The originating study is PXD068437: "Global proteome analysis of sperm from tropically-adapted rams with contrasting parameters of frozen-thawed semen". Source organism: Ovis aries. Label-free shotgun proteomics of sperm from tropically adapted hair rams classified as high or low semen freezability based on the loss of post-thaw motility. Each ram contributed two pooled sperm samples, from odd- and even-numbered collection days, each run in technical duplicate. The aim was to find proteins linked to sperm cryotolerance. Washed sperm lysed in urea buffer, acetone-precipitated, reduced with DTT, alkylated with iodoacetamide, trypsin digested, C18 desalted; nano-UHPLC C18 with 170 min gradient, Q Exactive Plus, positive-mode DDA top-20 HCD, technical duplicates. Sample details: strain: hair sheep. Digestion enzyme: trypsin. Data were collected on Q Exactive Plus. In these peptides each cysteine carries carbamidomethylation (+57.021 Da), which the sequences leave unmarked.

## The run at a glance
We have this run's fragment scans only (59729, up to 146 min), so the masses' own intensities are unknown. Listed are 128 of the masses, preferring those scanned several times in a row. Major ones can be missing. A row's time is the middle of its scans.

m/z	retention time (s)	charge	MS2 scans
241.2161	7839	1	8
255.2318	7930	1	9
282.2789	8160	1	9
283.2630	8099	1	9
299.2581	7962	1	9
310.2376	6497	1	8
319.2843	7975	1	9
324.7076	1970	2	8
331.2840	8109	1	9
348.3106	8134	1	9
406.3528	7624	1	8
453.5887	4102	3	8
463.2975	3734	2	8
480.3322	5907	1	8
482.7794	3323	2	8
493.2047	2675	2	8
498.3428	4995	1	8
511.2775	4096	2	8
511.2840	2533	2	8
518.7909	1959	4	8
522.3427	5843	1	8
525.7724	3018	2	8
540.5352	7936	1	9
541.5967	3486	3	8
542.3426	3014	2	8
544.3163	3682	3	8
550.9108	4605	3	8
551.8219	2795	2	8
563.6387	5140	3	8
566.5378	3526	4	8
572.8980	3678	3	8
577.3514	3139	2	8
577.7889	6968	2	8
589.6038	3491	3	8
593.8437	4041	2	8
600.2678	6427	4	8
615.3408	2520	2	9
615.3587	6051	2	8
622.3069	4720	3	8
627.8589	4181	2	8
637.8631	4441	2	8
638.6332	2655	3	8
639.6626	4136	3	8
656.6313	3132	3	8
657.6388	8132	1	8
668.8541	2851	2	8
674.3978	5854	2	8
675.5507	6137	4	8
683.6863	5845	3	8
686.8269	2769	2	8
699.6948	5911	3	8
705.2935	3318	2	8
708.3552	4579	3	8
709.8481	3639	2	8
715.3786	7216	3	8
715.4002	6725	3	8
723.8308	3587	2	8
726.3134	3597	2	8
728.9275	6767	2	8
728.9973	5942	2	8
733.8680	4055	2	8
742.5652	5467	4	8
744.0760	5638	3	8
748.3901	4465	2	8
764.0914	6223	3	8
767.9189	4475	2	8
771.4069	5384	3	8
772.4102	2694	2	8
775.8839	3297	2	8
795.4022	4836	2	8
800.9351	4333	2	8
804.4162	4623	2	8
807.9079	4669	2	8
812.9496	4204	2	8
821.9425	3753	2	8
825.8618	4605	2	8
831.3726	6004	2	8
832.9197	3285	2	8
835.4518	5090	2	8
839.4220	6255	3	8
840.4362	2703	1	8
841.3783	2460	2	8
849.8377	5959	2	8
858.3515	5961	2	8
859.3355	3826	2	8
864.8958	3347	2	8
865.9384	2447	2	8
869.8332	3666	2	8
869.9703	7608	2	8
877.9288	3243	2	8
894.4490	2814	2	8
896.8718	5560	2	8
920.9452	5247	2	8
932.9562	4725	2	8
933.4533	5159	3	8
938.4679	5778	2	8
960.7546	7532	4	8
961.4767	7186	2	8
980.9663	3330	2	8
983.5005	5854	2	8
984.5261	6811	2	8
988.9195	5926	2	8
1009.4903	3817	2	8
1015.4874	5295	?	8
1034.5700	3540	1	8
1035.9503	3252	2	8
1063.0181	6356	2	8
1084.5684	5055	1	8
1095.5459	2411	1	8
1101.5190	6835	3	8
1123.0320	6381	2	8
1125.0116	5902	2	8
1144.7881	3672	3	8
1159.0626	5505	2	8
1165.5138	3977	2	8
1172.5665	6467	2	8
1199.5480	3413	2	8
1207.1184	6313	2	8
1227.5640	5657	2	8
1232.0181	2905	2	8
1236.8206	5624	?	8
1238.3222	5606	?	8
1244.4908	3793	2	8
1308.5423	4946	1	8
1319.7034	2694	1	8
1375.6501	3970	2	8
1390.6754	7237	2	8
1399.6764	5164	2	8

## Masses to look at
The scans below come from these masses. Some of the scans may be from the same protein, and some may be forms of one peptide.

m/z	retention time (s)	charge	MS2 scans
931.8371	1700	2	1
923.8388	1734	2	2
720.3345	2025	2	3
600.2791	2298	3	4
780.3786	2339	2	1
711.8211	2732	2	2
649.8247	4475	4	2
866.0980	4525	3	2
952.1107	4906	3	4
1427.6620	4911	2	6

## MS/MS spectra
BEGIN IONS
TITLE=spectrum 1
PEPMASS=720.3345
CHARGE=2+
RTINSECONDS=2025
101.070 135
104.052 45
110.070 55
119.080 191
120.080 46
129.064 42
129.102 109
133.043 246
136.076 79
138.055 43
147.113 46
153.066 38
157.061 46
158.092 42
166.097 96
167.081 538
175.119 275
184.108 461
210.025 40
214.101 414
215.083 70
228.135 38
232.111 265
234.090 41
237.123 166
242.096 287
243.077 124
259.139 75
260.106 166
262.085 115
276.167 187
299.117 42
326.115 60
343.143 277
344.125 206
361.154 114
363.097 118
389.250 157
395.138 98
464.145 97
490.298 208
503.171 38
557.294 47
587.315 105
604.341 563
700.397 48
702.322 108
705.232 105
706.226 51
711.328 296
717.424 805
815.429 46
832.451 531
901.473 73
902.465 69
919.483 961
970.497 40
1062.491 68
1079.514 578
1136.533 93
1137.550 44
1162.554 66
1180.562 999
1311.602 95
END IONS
Plausible peptides: {"QMTCSDINTLTR": "near certain"}
What each peak is: 101.07 a1, 104.05 imm. M, 133.04 imm. C(cam), 158.09 y1-NH3, 175.12 y1, 228.14 int IN, 232.11 a2, 234.09 int TC-CO, 242.10 b2-H2O, 243.08 b2-NH3, 259.14 y2-NH3, 260.11 b2, 262.09 int TC, 276.17 y2, 343.14 b3-H2O, 344.13 b3-NH3, 361.15 b3, 363.10 int CSD, 389.25 y3, 464.15 int TCSD, 490.30 y4, 503.17 b4-H2O, 587.32 y5-NH3, 604.34 y5, 700.40 y6-NH3, 705.23 b6-H2O, 711.33 precursor-H2O++, 717.42 y6, 815.43 y7-NH3, 832.45 y7, 901.47 y8-H2O, 902.47 y8-NH3, 919.48 y8, 1062.49 y9-NH3, 1079.51 y9, 1162.55 y10-H2O, 1180.56 y10, 1311.60 y11

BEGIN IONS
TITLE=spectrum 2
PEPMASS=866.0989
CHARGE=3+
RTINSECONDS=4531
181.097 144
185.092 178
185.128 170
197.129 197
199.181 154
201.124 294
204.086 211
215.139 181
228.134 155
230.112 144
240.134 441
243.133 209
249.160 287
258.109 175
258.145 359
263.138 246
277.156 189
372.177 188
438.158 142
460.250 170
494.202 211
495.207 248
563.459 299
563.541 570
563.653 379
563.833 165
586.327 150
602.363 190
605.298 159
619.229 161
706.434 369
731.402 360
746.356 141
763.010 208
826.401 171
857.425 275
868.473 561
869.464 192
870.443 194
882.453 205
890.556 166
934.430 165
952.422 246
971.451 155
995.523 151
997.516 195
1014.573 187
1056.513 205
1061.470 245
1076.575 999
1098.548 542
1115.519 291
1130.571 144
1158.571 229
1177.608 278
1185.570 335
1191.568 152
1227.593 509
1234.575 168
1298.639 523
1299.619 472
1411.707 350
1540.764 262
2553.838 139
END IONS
Plausible peptides: {"KEELEEVAQELAETEHENTVLR": "near certain"}
What each peak is: 185.09 b3-H2O++, 240.13 b2-H2O, 258.15 b2, 372.18 int EEL, 602.36 y5, 605.30 y10-H2O++, 731.40 y6, 826.40 y14-NH3++, 857.43 b7, 868.47 y7, 870.44 y15++, 997.52 y8, 1056.51 b9, 1098.55 y9, 1185.57 b10, 1227.59 y10, 1234.58 y21++, 1298.64 b11, 1411.71 y12, 1540.76 y13

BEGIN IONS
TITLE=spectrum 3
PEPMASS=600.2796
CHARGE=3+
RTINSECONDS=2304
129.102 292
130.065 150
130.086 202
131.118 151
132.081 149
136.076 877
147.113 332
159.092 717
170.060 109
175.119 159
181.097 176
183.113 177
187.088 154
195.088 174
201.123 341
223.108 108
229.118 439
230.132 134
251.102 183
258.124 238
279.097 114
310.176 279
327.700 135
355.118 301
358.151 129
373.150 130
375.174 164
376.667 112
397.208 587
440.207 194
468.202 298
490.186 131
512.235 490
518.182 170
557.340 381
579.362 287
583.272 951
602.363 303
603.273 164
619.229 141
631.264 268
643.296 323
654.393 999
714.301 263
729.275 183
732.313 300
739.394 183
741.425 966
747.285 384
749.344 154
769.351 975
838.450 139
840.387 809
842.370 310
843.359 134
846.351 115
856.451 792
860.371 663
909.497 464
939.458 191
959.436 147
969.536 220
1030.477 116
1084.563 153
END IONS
Plausible peptides: {"ICGHYTQVAWADSYK": "near certain"}
What each peak is: 129.10 y1-H2O, 130.09 y1-NH3, 136.08 imm. Y, 147.11 y1, 159.09 imm. W, 195.09 int GH, 223.11 int SY-CO, 251.10 int SY, 258.12 int AW, 310.18 y2, 355.12 int CGH, 358.15 int GHY, 373.15 int WAD, 376.67 y6-NH3++, 397.21 y3, 440.21 a4, 468.20 b4, 512.24 y4, 518.18 int CGHY, 583.27 y5, 603.27 a5, 631.26 b5, 714.30 b6-H2O, 732.31 b6, 769.35 y6, 840.39 y7, 860.37 b7, 939.46 y8, 959.44 b8, 1030.48 b9

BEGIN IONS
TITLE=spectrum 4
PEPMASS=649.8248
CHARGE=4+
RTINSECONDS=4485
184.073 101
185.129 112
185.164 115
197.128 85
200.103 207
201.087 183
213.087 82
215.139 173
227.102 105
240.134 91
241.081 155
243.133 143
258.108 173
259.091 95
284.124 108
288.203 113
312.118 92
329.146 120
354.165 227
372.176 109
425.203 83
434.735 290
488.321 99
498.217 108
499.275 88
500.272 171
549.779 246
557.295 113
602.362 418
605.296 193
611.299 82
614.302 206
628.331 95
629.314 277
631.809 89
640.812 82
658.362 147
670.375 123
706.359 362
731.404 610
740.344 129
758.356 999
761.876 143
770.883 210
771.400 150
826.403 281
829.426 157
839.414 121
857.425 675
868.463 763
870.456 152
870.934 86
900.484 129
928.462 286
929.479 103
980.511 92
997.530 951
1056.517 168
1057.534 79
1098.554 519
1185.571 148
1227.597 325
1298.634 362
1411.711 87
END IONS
The same neutral mass as scan 2, at another charge. The peaks in common include scan 2's b9, b10, y5, y6, y7, y9, y10 and y12.
Plausible peptides: {"KEELEEVAQELAETEHENTVLR": "near certain"}
What each peak is: 185.13 int LA, 200.10 int AQ, 201.09 int AE, 215.14 int EL-CO, 240.13 b2-H2O, 241.08 int EE-H2O, 243.13 int EL, 258.11 int QE, 259.09 int EE, 288.20 y2, 329.15 int AQE, 354.17 int EEL-H2O, 372.18 int EEL, 434.74 y7++, 488.32 y4, 500.27 b4, 549.78 y9++, 602.36 y5, 605.30 y10-H2O++, 611.30 b5-H2O, 614.30 y10++, 629.31 b5, 706.36 y12++, 731.40 y6, 740.34 b6-H2O, 758.36 b6, 761.88 y13-H2O++, 770.88 y13++, 826.40 y14-NH3++, 829.43 a7, 839.41 b7-H2O, 857.43 b7, 868.46 y7, 928.46 b8, 1056.52 b9, 1098.55 y9, 1185.57 b10, 1227.60 y10, 1298.63 precursor++, 1411.71 y12
Looks chimeric with: LVSGEAIVAIPELNIQQR, charge 3, m/z 650.71; its peaks: 557.30 b6, 658.36 y5, 670.38 b7, 900.48 y7

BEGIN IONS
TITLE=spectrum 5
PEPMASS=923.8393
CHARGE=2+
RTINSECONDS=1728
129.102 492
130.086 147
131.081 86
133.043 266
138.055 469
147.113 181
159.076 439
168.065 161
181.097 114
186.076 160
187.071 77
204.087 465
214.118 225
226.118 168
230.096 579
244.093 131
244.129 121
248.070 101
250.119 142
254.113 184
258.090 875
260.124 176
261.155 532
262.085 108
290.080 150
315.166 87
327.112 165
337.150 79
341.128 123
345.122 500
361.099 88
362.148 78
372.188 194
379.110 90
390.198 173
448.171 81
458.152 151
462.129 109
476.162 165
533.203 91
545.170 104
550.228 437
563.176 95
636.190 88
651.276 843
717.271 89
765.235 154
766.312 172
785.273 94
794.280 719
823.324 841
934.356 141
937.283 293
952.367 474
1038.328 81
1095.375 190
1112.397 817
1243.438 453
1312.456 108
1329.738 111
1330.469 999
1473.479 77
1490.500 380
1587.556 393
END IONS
Plausible peptides: {"TGTPCSMCEGDTCENK": "near certain"}
What each peak is: 129.10 y1-H2O, 130.09 y1-NH3, 131.08 a2, 133.04 imm. C(cam), 147.11 y1, 159.08 b2, 187.07 int EG, 230.10 int PC-CO, 244.09 int EN, 244.13 y2-NH3, 248.07 int CS, 258.09 int PC, 260.12 b3, 261.16 y2, 262.09 int TC, 290.08 int CE, 327.11 int PCS-H2O, 345.12 int PCS, 361.10 int CSM-H2O, 372.19 y3-H2O, 379.11 int CSM, 390.20 y3, 462.13 int CEGD, 476.16 int PCSM, 533.20 y4-NH3, 550.23 y4, 636.19 int PCSMC, 651.28 y5, 717.27 b7-H2O, 765.24 int PCSMCE, 785.27 y13-H2O++, 794.28 y13++, 823.32 y7, 934.36 y8-H2O, 952.37 y8, 1095.38 y9-NH3, 1112.40 y9, 1243.44 y10, 1312.46 y11-H2O, 1330.47 y11, 1473.48 y12-NH3, 1490.50 y12, 1587.56 y13

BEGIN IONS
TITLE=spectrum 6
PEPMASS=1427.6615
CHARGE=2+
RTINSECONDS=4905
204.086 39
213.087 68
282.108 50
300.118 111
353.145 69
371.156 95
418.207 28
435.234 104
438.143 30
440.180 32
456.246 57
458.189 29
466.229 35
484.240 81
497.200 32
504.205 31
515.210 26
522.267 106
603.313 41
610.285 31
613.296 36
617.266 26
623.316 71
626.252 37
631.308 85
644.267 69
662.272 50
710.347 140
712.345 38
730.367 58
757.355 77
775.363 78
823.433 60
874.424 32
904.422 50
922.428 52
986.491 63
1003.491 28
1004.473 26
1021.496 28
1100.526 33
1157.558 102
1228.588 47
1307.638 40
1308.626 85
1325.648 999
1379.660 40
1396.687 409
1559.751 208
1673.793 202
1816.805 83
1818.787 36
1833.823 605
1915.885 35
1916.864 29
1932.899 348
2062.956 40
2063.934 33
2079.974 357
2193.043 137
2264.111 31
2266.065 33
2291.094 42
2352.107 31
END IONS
Plausible peptides: {"FGSPDSALFVCNYAPAGNYLSTSPYR": "near certain"}
What each peak is: 213.09 int PD, 282.11 int SPD-H2O, 300.12 int SPD, 371.16 int PDSA, 418.21 y3-NH3, 435.23 y3, 438.14 int CNY, 484.24 int PDSAL, 504.21 b5, 522.27 y4, 623.32 y5, 631.31 int PDSALF, 644.27 b7-H2O, 662.27 b7, 710.35 y6, 757.36 b8-H2O, 775.36 b8, 823.43 y7, 904.42 b9-H2O, 922.43 b9, 986.49 y8, 1003.49 b10-H2O, 1021.50 b10, 1100.53 y9, 1157.56 y10, 1228.59 y11, 1307.64 y12-H2O, 1308.63 y12-NH3, 1325.65 y12, 1379.66 y13-NH3, 1396.69 y13, 1559.75 y14, 1673.79 y15, 1816.81 y16-NH3, 1833.82 y16, 1915.89 y17-NH3, 1932.90 y17, 2079.97 y18, 2193.04 y19

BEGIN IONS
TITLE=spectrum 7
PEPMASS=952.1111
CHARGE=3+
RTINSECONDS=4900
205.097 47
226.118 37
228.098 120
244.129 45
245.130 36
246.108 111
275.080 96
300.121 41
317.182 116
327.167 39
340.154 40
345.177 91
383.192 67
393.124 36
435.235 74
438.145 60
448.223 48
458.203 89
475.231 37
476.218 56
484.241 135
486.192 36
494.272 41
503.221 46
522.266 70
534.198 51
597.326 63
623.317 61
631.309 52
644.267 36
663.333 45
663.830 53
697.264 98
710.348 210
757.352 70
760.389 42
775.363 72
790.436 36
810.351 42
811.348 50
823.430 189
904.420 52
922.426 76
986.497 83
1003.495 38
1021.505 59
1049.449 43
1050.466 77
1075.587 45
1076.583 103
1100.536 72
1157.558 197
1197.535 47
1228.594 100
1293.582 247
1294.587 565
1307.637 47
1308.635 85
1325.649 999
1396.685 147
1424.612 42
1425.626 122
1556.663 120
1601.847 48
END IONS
Same neutral mass as scan 6, at another charge and at about the same time. Shared peaks include scan 6's y6, y7, y8, y9, y10, y11, y12 and y13.
Plausible peptides: {"FGSPDSALFVCNYAPAGNYLSTSPYR": "near certain"}
What each peak is: 205.10 b2, 226.12 int PAG, 275.08 int CN, 300.12 int SPD, 435.24 y3, 438.15 int CNY, 484.24 int PDSAL, 522.27 y4, 623.32 y5, 631.31 int PDSALF, 644.27 b7-H2O, 663.33 y12++, 663.83 y12++ isotope, 710.35 y6, 757.35 b8-H2O, 775.36 b8, 823.43 y7, 904.42 b9-H2O, 922.43 b9, 986.50 y8, 1003.50 b10-H2O, 1021.51 b10, 1100.54 y9, 1157.56 y10, 1228.59 y11, 1307.64 y12-H2O, 1308.64 y12-NH3, 1325.65 y12, 1396.69 y13

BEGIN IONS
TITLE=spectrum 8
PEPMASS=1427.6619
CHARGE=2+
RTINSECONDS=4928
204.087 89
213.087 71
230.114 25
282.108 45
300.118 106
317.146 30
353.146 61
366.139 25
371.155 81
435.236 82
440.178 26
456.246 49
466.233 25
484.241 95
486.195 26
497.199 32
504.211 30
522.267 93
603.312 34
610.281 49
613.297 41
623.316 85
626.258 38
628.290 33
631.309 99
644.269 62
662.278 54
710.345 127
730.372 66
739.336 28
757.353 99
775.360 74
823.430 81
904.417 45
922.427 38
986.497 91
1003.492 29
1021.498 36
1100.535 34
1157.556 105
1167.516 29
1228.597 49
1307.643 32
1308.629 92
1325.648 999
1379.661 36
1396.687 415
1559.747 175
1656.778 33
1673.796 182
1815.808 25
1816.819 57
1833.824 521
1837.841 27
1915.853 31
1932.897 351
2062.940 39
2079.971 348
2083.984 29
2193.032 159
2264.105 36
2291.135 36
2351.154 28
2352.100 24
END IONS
Same precursor as scan 6 and at about the same time. The peaks in common include scan 6's y12, y13, y14, y15, y16, y17, y18 and y19.
Plausible peptides: {"FGSPDSALFVCNYAPAGNYLSTSPYR": "near certain"}
What each peak is: 213.09 int PD, 282.11 int SPD-H2O, 300.12 int SPD, 371.16 int PDSA, 435.24 y3, 484.24 int PDSAL, 486.20 b5-H2O, 504.21 b5, 522.27 y4, 623.32 y5, 631.31 int PDSALF, 644.27 b7-H2O, 662.28 b7, 710.35 y6, 757.35 b8-H2O, 775.36 b8, 823.43 y7, 904.42 b9-H2O, 922.43 b9, 986.50 y8, 1003.49 b10-H2O, 1021.50 b10, 1100.54 y9, 1157.56 y10, 1228.60 y11, 1307.64 y12-H2O, 1308.63 y12-NH3, 1325.65 y12, 1379.66 y13-NH3, 1396.69 y13, 1559.75 y14, 1656.78 y15-NH3, 1673.80 y15, 1815.81 y16-H2O, 1816.82 y16-NH3, 1833.82 y16, 1915.85 y17-NH3, 1932.90 y17, 2062.94 y18-NH3, 2079.97 y18, 2193.03 y19, 2264.11 y20

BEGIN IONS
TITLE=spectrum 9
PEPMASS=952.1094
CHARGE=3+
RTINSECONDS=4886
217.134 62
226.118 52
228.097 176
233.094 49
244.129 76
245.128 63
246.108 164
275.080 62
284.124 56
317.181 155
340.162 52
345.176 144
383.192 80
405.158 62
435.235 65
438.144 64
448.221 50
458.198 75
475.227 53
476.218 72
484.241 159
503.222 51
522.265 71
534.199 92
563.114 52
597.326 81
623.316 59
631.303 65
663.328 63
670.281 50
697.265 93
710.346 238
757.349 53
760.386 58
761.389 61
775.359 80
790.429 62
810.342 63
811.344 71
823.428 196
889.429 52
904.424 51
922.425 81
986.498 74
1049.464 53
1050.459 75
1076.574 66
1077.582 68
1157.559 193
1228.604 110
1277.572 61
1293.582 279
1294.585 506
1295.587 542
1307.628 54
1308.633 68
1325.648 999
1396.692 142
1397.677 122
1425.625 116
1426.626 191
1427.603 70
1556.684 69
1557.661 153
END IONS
Same neutral mass as scan 6, at another charge and at about the same time. Recurring here: scan 6's y5, y6, y7, y8, y10, y11, y12 and y13.
Plausible peptides: {"FGSPDSALFVCNYAPAGNYLSTSPYR": "near certain"}
What each peak is: 226.12 int PAG, 275.08 int CN, 340.16 int PAGN, 435.24 y3, 438.14 int CNY, 448.22 int GNYL, 484.24 int PDSAL, 503.22 int PAGNY, 522.27 y4, 623.32 y5, 663.33 y12++, 710.35 y6, 757.35 b8-H2O, 775.36 b8, 823.43 y7, 904.42 b9-H2O, 922.43 b9, 986.50 y8, 1157.56 y10, 1228.60 y11, 1277.57 b12-H2O, 1295.59 b12, 1307.63 y12-H2O, 1308.63 y12-NH3, 1325.65 y12, 1396.69 y13

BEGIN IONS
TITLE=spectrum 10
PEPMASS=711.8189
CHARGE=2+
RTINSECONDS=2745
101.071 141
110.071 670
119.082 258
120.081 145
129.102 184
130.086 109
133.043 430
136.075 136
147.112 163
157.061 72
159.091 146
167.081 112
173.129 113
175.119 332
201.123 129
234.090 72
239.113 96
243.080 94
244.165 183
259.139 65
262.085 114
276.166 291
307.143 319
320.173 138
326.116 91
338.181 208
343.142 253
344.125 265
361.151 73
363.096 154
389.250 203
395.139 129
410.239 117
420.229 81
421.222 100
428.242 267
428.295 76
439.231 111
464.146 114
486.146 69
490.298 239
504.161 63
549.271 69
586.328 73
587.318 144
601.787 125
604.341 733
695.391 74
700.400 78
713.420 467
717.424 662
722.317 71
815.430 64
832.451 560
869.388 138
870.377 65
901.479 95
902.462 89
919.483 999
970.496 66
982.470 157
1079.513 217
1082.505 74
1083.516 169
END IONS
Relative to scan 1, the neutral mass is about 17.03 Da lighter. Recurring here: that scan's y2, y3, y4, y5, y6, y7, y8 and y9. Moved by the same mass: that scan's b2 to 243.08, b3 to 344.13.
Plausible peptides: {"(-17.03)-QMTCSDINTLTR": "near certain"}
What each peak is: 101.07 imm. Q, 133.04 imm. C(cam), 175.12 y1, 234.09 int TC-CO, 243.08 b2, 259.14 y2-NH3, 262.09 int TC, 276.17 y2, 326.12 b3-H2O, 344.13 b3, 363.10 int CSD, 389.25 y3, 464.15 int TCSD, 486.15 b4-H2O, 490.30 y4, 504.16 b4, 586.33 y5-H2O, 587.32 y5-NH3, 604.34 y5, 700.40 y6-NH3, 717.42 y6, 815.43 y7-NH3, 832.45 y7, 901.48 y8-H2O, 902.46 y8-NH3, 919.48 y8, 1079.51 y9
Looks chimeric with: SLHTLFGDELCK, charge 2, m/z 710.35; its peaks: 147.11 y1, 201.12 b2, 307.14 y2, 338.18 b3, 420.23 y3, 439.23 b4, 549.27 y4

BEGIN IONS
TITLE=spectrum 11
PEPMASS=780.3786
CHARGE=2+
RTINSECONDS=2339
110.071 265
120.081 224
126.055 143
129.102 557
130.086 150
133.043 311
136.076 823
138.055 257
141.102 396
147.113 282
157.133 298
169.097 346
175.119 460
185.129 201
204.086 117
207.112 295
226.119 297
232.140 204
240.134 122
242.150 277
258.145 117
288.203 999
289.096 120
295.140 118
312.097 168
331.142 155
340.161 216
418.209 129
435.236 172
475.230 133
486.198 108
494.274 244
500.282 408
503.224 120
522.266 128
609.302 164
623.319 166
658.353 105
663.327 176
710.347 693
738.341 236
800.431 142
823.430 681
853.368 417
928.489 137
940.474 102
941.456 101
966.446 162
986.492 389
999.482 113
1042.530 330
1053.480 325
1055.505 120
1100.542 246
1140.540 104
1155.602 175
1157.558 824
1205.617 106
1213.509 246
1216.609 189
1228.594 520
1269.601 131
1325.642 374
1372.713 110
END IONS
Against scan 9, the neutral mass is about 1294.56 Da lighter. Recurring here: scan 9's y5, y6, y7, y8, y10, y11, y12 and y12++.
Plausible peptides: {"YAPAGNYLSTSPYR": "near certain"}
What each peak is: 136.08 imm. Y, 175.12 y1, 207.11 a2, 226.12 int PAG, 240.13 int APA, 340.16 int PAGN, 418.21 y3-NH3, 435.24 y3, 503.22 int PAGNY, 522.27 y4, 623.32 y5, 663.33 y12++, 710.35 y6, 823.43 y7, 986.49 y8, 1100.54 y9, 1140.54 y10-NH3, 1157.56 y10, 1228.59 y11, 1325.64 y12

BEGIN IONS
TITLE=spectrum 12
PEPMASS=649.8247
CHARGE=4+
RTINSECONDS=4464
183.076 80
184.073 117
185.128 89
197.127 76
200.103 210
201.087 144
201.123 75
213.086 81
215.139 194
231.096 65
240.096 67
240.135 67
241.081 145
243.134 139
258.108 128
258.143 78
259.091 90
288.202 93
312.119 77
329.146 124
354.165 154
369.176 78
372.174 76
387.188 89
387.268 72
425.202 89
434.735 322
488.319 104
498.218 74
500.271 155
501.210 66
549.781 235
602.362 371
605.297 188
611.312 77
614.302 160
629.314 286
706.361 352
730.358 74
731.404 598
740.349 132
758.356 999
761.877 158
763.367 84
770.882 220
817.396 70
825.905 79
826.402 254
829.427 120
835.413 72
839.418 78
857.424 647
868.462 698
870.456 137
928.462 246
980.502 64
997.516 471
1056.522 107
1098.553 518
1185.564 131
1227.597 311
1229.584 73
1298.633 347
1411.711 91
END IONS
Same precursor as scan 4 and at about the same time. Recurring here: scan 4's y7++, y9, y9++, y10, y10++, y12, y12++ and y13++.
Plausible peptides: {"KEELEEVAQELAETEHENTVLR": "near certain"}
What each peak is: 183.08 int AE-H2O, 185.13 int LA, 200.10 int AQ, 201.09 int AE, 201.12 int TV, 213.09 int ET-H2O, 215.14 int EL-CO, 231.10 int ET, 240.10 int QE-H2O, 240.14 b2-H2O, 241.08 int EE-H2O, 243.13 int EL, 258.11 int QE, 258.14 b2, 259.09 int EE, 288.20 y2, 329.15 int AQE, 354.17 int EEL-H2O, 369.18 b3-H2O, 372.17 int EEL, 387.19 b3, 387.27 y3, 434.74 y7++, 488.32 y4, 500.27 b4, 549.78 y9++, 602.36 y5, 605.30 y10-H2O++, 614.30 y10++, 629.31 b5, 706.36 y12++, 730.36 a6, 731.40 y6, 740.35 b6-H2O, 758.36 b6, 761.88 y13-H2O++, 770.88 y13++, 825.91 y14-H2O++, 826.40 y14-NH3++, 829.43 a7, 839.42 b7-H2O, 857.42 b7, 868.46 y7, 928.46 b8, 1056.52 b9, 1098.55 y9, 1185.56 b10, 1227.60 y10, 1298.63 precursor++, 1411.71 y12

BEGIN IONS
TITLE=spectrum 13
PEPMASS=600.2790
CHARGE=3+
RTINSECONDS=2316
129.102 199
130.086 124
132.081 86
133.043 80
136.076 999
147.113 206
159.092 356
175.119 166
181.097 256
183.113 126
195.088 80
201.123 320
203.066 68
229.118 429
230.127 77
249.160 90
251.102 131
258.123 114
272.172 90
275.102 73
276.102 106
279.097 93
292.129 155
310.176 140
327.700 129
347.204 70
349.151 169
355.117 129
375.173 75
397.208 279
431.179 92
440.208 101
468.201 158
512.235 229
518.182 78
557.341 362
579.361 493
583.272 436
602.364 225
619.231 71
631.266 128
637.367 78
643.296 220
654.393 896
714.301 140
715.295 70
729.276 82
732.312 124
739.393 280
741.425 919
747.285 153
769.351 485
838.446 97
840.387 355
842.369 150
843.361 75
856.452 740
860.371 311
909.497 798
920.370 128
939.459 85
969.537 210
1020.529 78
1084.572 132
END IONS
Same precursor as scan 3 and at about the same time. Recurring here: scan 3's y1, y2, y3, y4, y5, y6, y7 and y8.
Plausible peptides: {"ICGHYTQVAWADSYK": "near certain"}
What each peak is: 129.10 y1-H2O, 130.09 y1-NH3, 133.04 imm. C(cam), 136.08 imm. Y, 147.11 y1, 159.09 imm. W, 310.18 y2, 355.12 int CGH, 397.21 y3, 440.21 a4, 468.20 b4, 512.24 y4, 518.18 int CGHY, 583.27 y5, 631.27 b5, 714.30 b6-H2O, 732.31 b6, 769.35 y6, 840.39 y7, 842.37 b7-H2O, 860.37 b7, 939.46 y8
Looks chimeric with: YQGLCPPIPR, charge 2, m/z 600.81; its peaks: 175.12 y1, 272.17 y2, 292.13 b2, 349.15 b3, 579.36 y5, 739.39 y6, 909.50 y8

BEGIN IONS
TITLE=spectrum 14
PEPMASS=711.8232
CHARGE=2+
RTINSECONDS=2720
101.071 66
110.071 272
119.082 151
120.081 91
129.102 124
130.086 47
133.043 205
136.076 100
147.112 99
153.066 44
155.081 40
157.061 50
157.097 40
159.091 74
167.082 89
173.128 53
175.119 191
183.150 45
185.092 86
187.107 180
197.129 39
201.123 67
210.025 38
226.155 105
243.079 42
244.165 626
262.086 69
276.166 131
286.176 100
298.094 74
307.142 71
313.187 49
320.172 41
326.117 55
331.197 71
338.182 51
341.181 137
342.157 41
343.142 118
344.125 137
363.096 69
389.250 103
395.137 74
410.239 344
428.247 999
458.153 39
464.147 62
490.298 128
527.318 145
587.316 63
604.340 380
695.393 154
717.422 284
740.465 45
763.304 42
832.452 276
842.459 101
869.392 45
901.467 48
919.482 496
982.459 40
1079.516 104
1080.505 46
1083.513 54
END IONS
The same precursor as scan 10 and at about the same time. Recurring here: that scan's y2, y3, y4, y5, y6, y7, y8 and y9.
Plausible peptides: {"(-17.03)-QMTCSDINTLTR": "near certain"}
What each peak is: 101.07 imm. Q, 133.04 imm. C(cam), 175.12 y1, 243.08 b2, 276.17 y2, 326.12 b3-H2O, 344.13 b3, 363.10 int CSD, 389.25 y3, 464.15 int TCSD, 490.30 y4, 587.32 y5-NH3, 604.34 y5, 717.42 y6, 832.45 y7, 901.47 y8-H2O, 919.48 y8, 1079.52 y9

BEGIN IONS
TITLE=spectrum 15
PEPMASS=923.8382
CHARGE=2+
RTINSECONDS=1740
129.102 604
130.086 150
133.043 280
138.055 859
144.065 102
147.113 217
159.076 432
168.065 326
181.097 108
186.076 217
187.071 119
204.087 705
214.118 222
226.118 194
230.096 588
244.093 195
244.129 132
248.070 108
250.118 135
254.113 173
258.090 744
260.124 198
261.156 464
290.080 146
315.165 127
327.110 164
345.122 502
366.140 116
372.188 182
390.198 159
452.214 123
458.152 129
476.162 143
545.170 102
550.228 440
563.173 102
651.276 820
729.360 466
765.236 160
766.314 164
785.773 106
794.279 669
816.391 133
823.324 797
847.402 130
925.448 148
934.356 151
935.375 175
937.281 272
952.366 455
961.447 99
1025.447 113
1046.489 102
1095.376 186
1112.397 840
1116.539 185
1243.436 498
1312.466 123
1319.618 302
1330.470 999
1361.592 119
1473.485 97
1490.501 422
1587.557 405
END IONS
Same precursor as scan 5 and at about the same time. Shared peaks include that scan's y7, y8, y9, y10, y11, y12, y13 and y13++.
Plausible peptides: {"TGTPCSMCEGDTCENK": "near certain"}
What each peak is: 129.10 y1-H2O, 130.09 y1-NH3, 133.04 imm. C(cam), 147.11 y1, 159.08 b2, 187.07 int EG, 230.10 int PC-CO, 244.09 int EN, 244.13 y2-NH3, 248.07 int CS, 258.09 int PC, 260.12 b3, 261.16 y2, 290.08 int CE, 327.11 int PCS-H2O, 345.12 int PCS, 372.19 y3-H2O, 390.20 y3, 476.16 int PCSM, 550.23 y4, 651.28 y5, 765.24 int PCSMCE, 785.77 y13-NH3++, 794.28 y13++, 823.32 y7, 934.36 y8-H2O, 952.37 y8, 1095.38 y9-NH3, 1112.40 y9, 1243.44 y10, 1312.47 y11-H2O, 1330.47 y11, 1473.49 y12-NH3, 1490.50 y12, 1587.56 y13

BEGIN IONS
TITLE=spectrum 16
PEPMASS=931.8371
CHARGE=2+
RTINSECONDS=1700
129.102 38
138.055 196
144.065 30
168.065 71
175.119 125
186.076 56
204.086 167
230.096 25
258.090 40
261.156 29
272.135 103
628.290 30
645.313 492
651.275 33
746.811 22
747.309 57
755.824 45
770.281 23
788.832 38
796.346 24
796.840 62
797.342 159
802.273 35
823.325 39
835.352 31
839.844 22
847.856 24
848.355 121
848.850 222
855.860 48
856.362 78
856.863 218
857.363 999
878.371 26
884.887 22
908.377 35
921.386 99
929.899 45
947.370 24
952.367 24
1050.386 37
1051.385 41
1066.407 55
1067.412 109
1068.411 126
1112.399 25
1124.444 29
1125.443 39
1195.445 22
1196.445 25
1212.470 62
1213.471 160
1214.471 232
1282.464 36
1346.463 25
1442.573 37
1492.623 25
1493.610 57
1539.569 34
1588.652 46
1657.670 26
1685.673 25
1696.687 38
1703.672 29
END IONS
Compared with scan 5, the neutral mass is about 16.00 Da heavier. Shared peaks include that scan's y2, y5, y7, y8 and y9. Moved by the same mass, divided by the ion's charge: scan 5's y11 to 1346.46, y13++ to 802.27.
Plausible peptides: {"TGTPCSM(+15.99)CEGDTCENK": "very likely"}
What each peak is: 129.10 y1-H2O, 261.16 y2, 651.28 y5, 770.28 y13-CH4SO++, 802.27 y13++, 823.33 y7, 952.37 y8, 1112.40 y9, 1282.46 y11-CH4SO, 1346.46 y11

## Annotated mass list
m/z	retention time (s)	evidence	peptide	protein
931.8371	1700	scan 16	TGTPCSM(+15.99)CEGDTCENK	GLIPR1L1
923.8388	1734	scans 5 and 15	TGTPCSMCEGDTCENK	GLIPR1L1
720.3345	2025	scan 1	QMTCSDINTLTR	ODF2
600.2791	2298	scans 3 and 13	ICGHYTQVAWADSYK	GLIPR1L1
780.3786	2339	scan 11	YAPAGNYLSTSPYR	GLIPR1L1
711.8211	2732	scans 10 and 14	(-17.03)-QMTCSDINTLTR	ODF2
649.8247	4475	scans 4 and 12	KEELEEVAQELAETEHENTVLR	ODF2
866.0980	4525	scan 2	KEELEEVAQELAETEHENTVLR	ODF2
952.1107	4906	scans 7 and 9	FGSPDSALFVCNYAPAGNYLSTSPYR	GLIPR1L1
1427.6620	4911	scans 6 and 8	FGSPDSALFVCNYAPAGNYLSTSPYR	GLIPR1L1

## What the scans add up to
- Scans 1, 2, 4, 10, 12 and 14: 2 peptides of Outer dense fiber of sperm tails 2 (ODF2, A0AC11E7G9). These scans cover residues 242-263 and 323-334 of its 912 residues.
- Scans 3, 5, 6, 7, 8, 9, 11, 13, 15 and 16: 4 peptides of GLIPR1 like 1 (GLIPR1L1, A0AC11AZA1). These scans cover residues 178-192 and 203-244 of its 284 residues.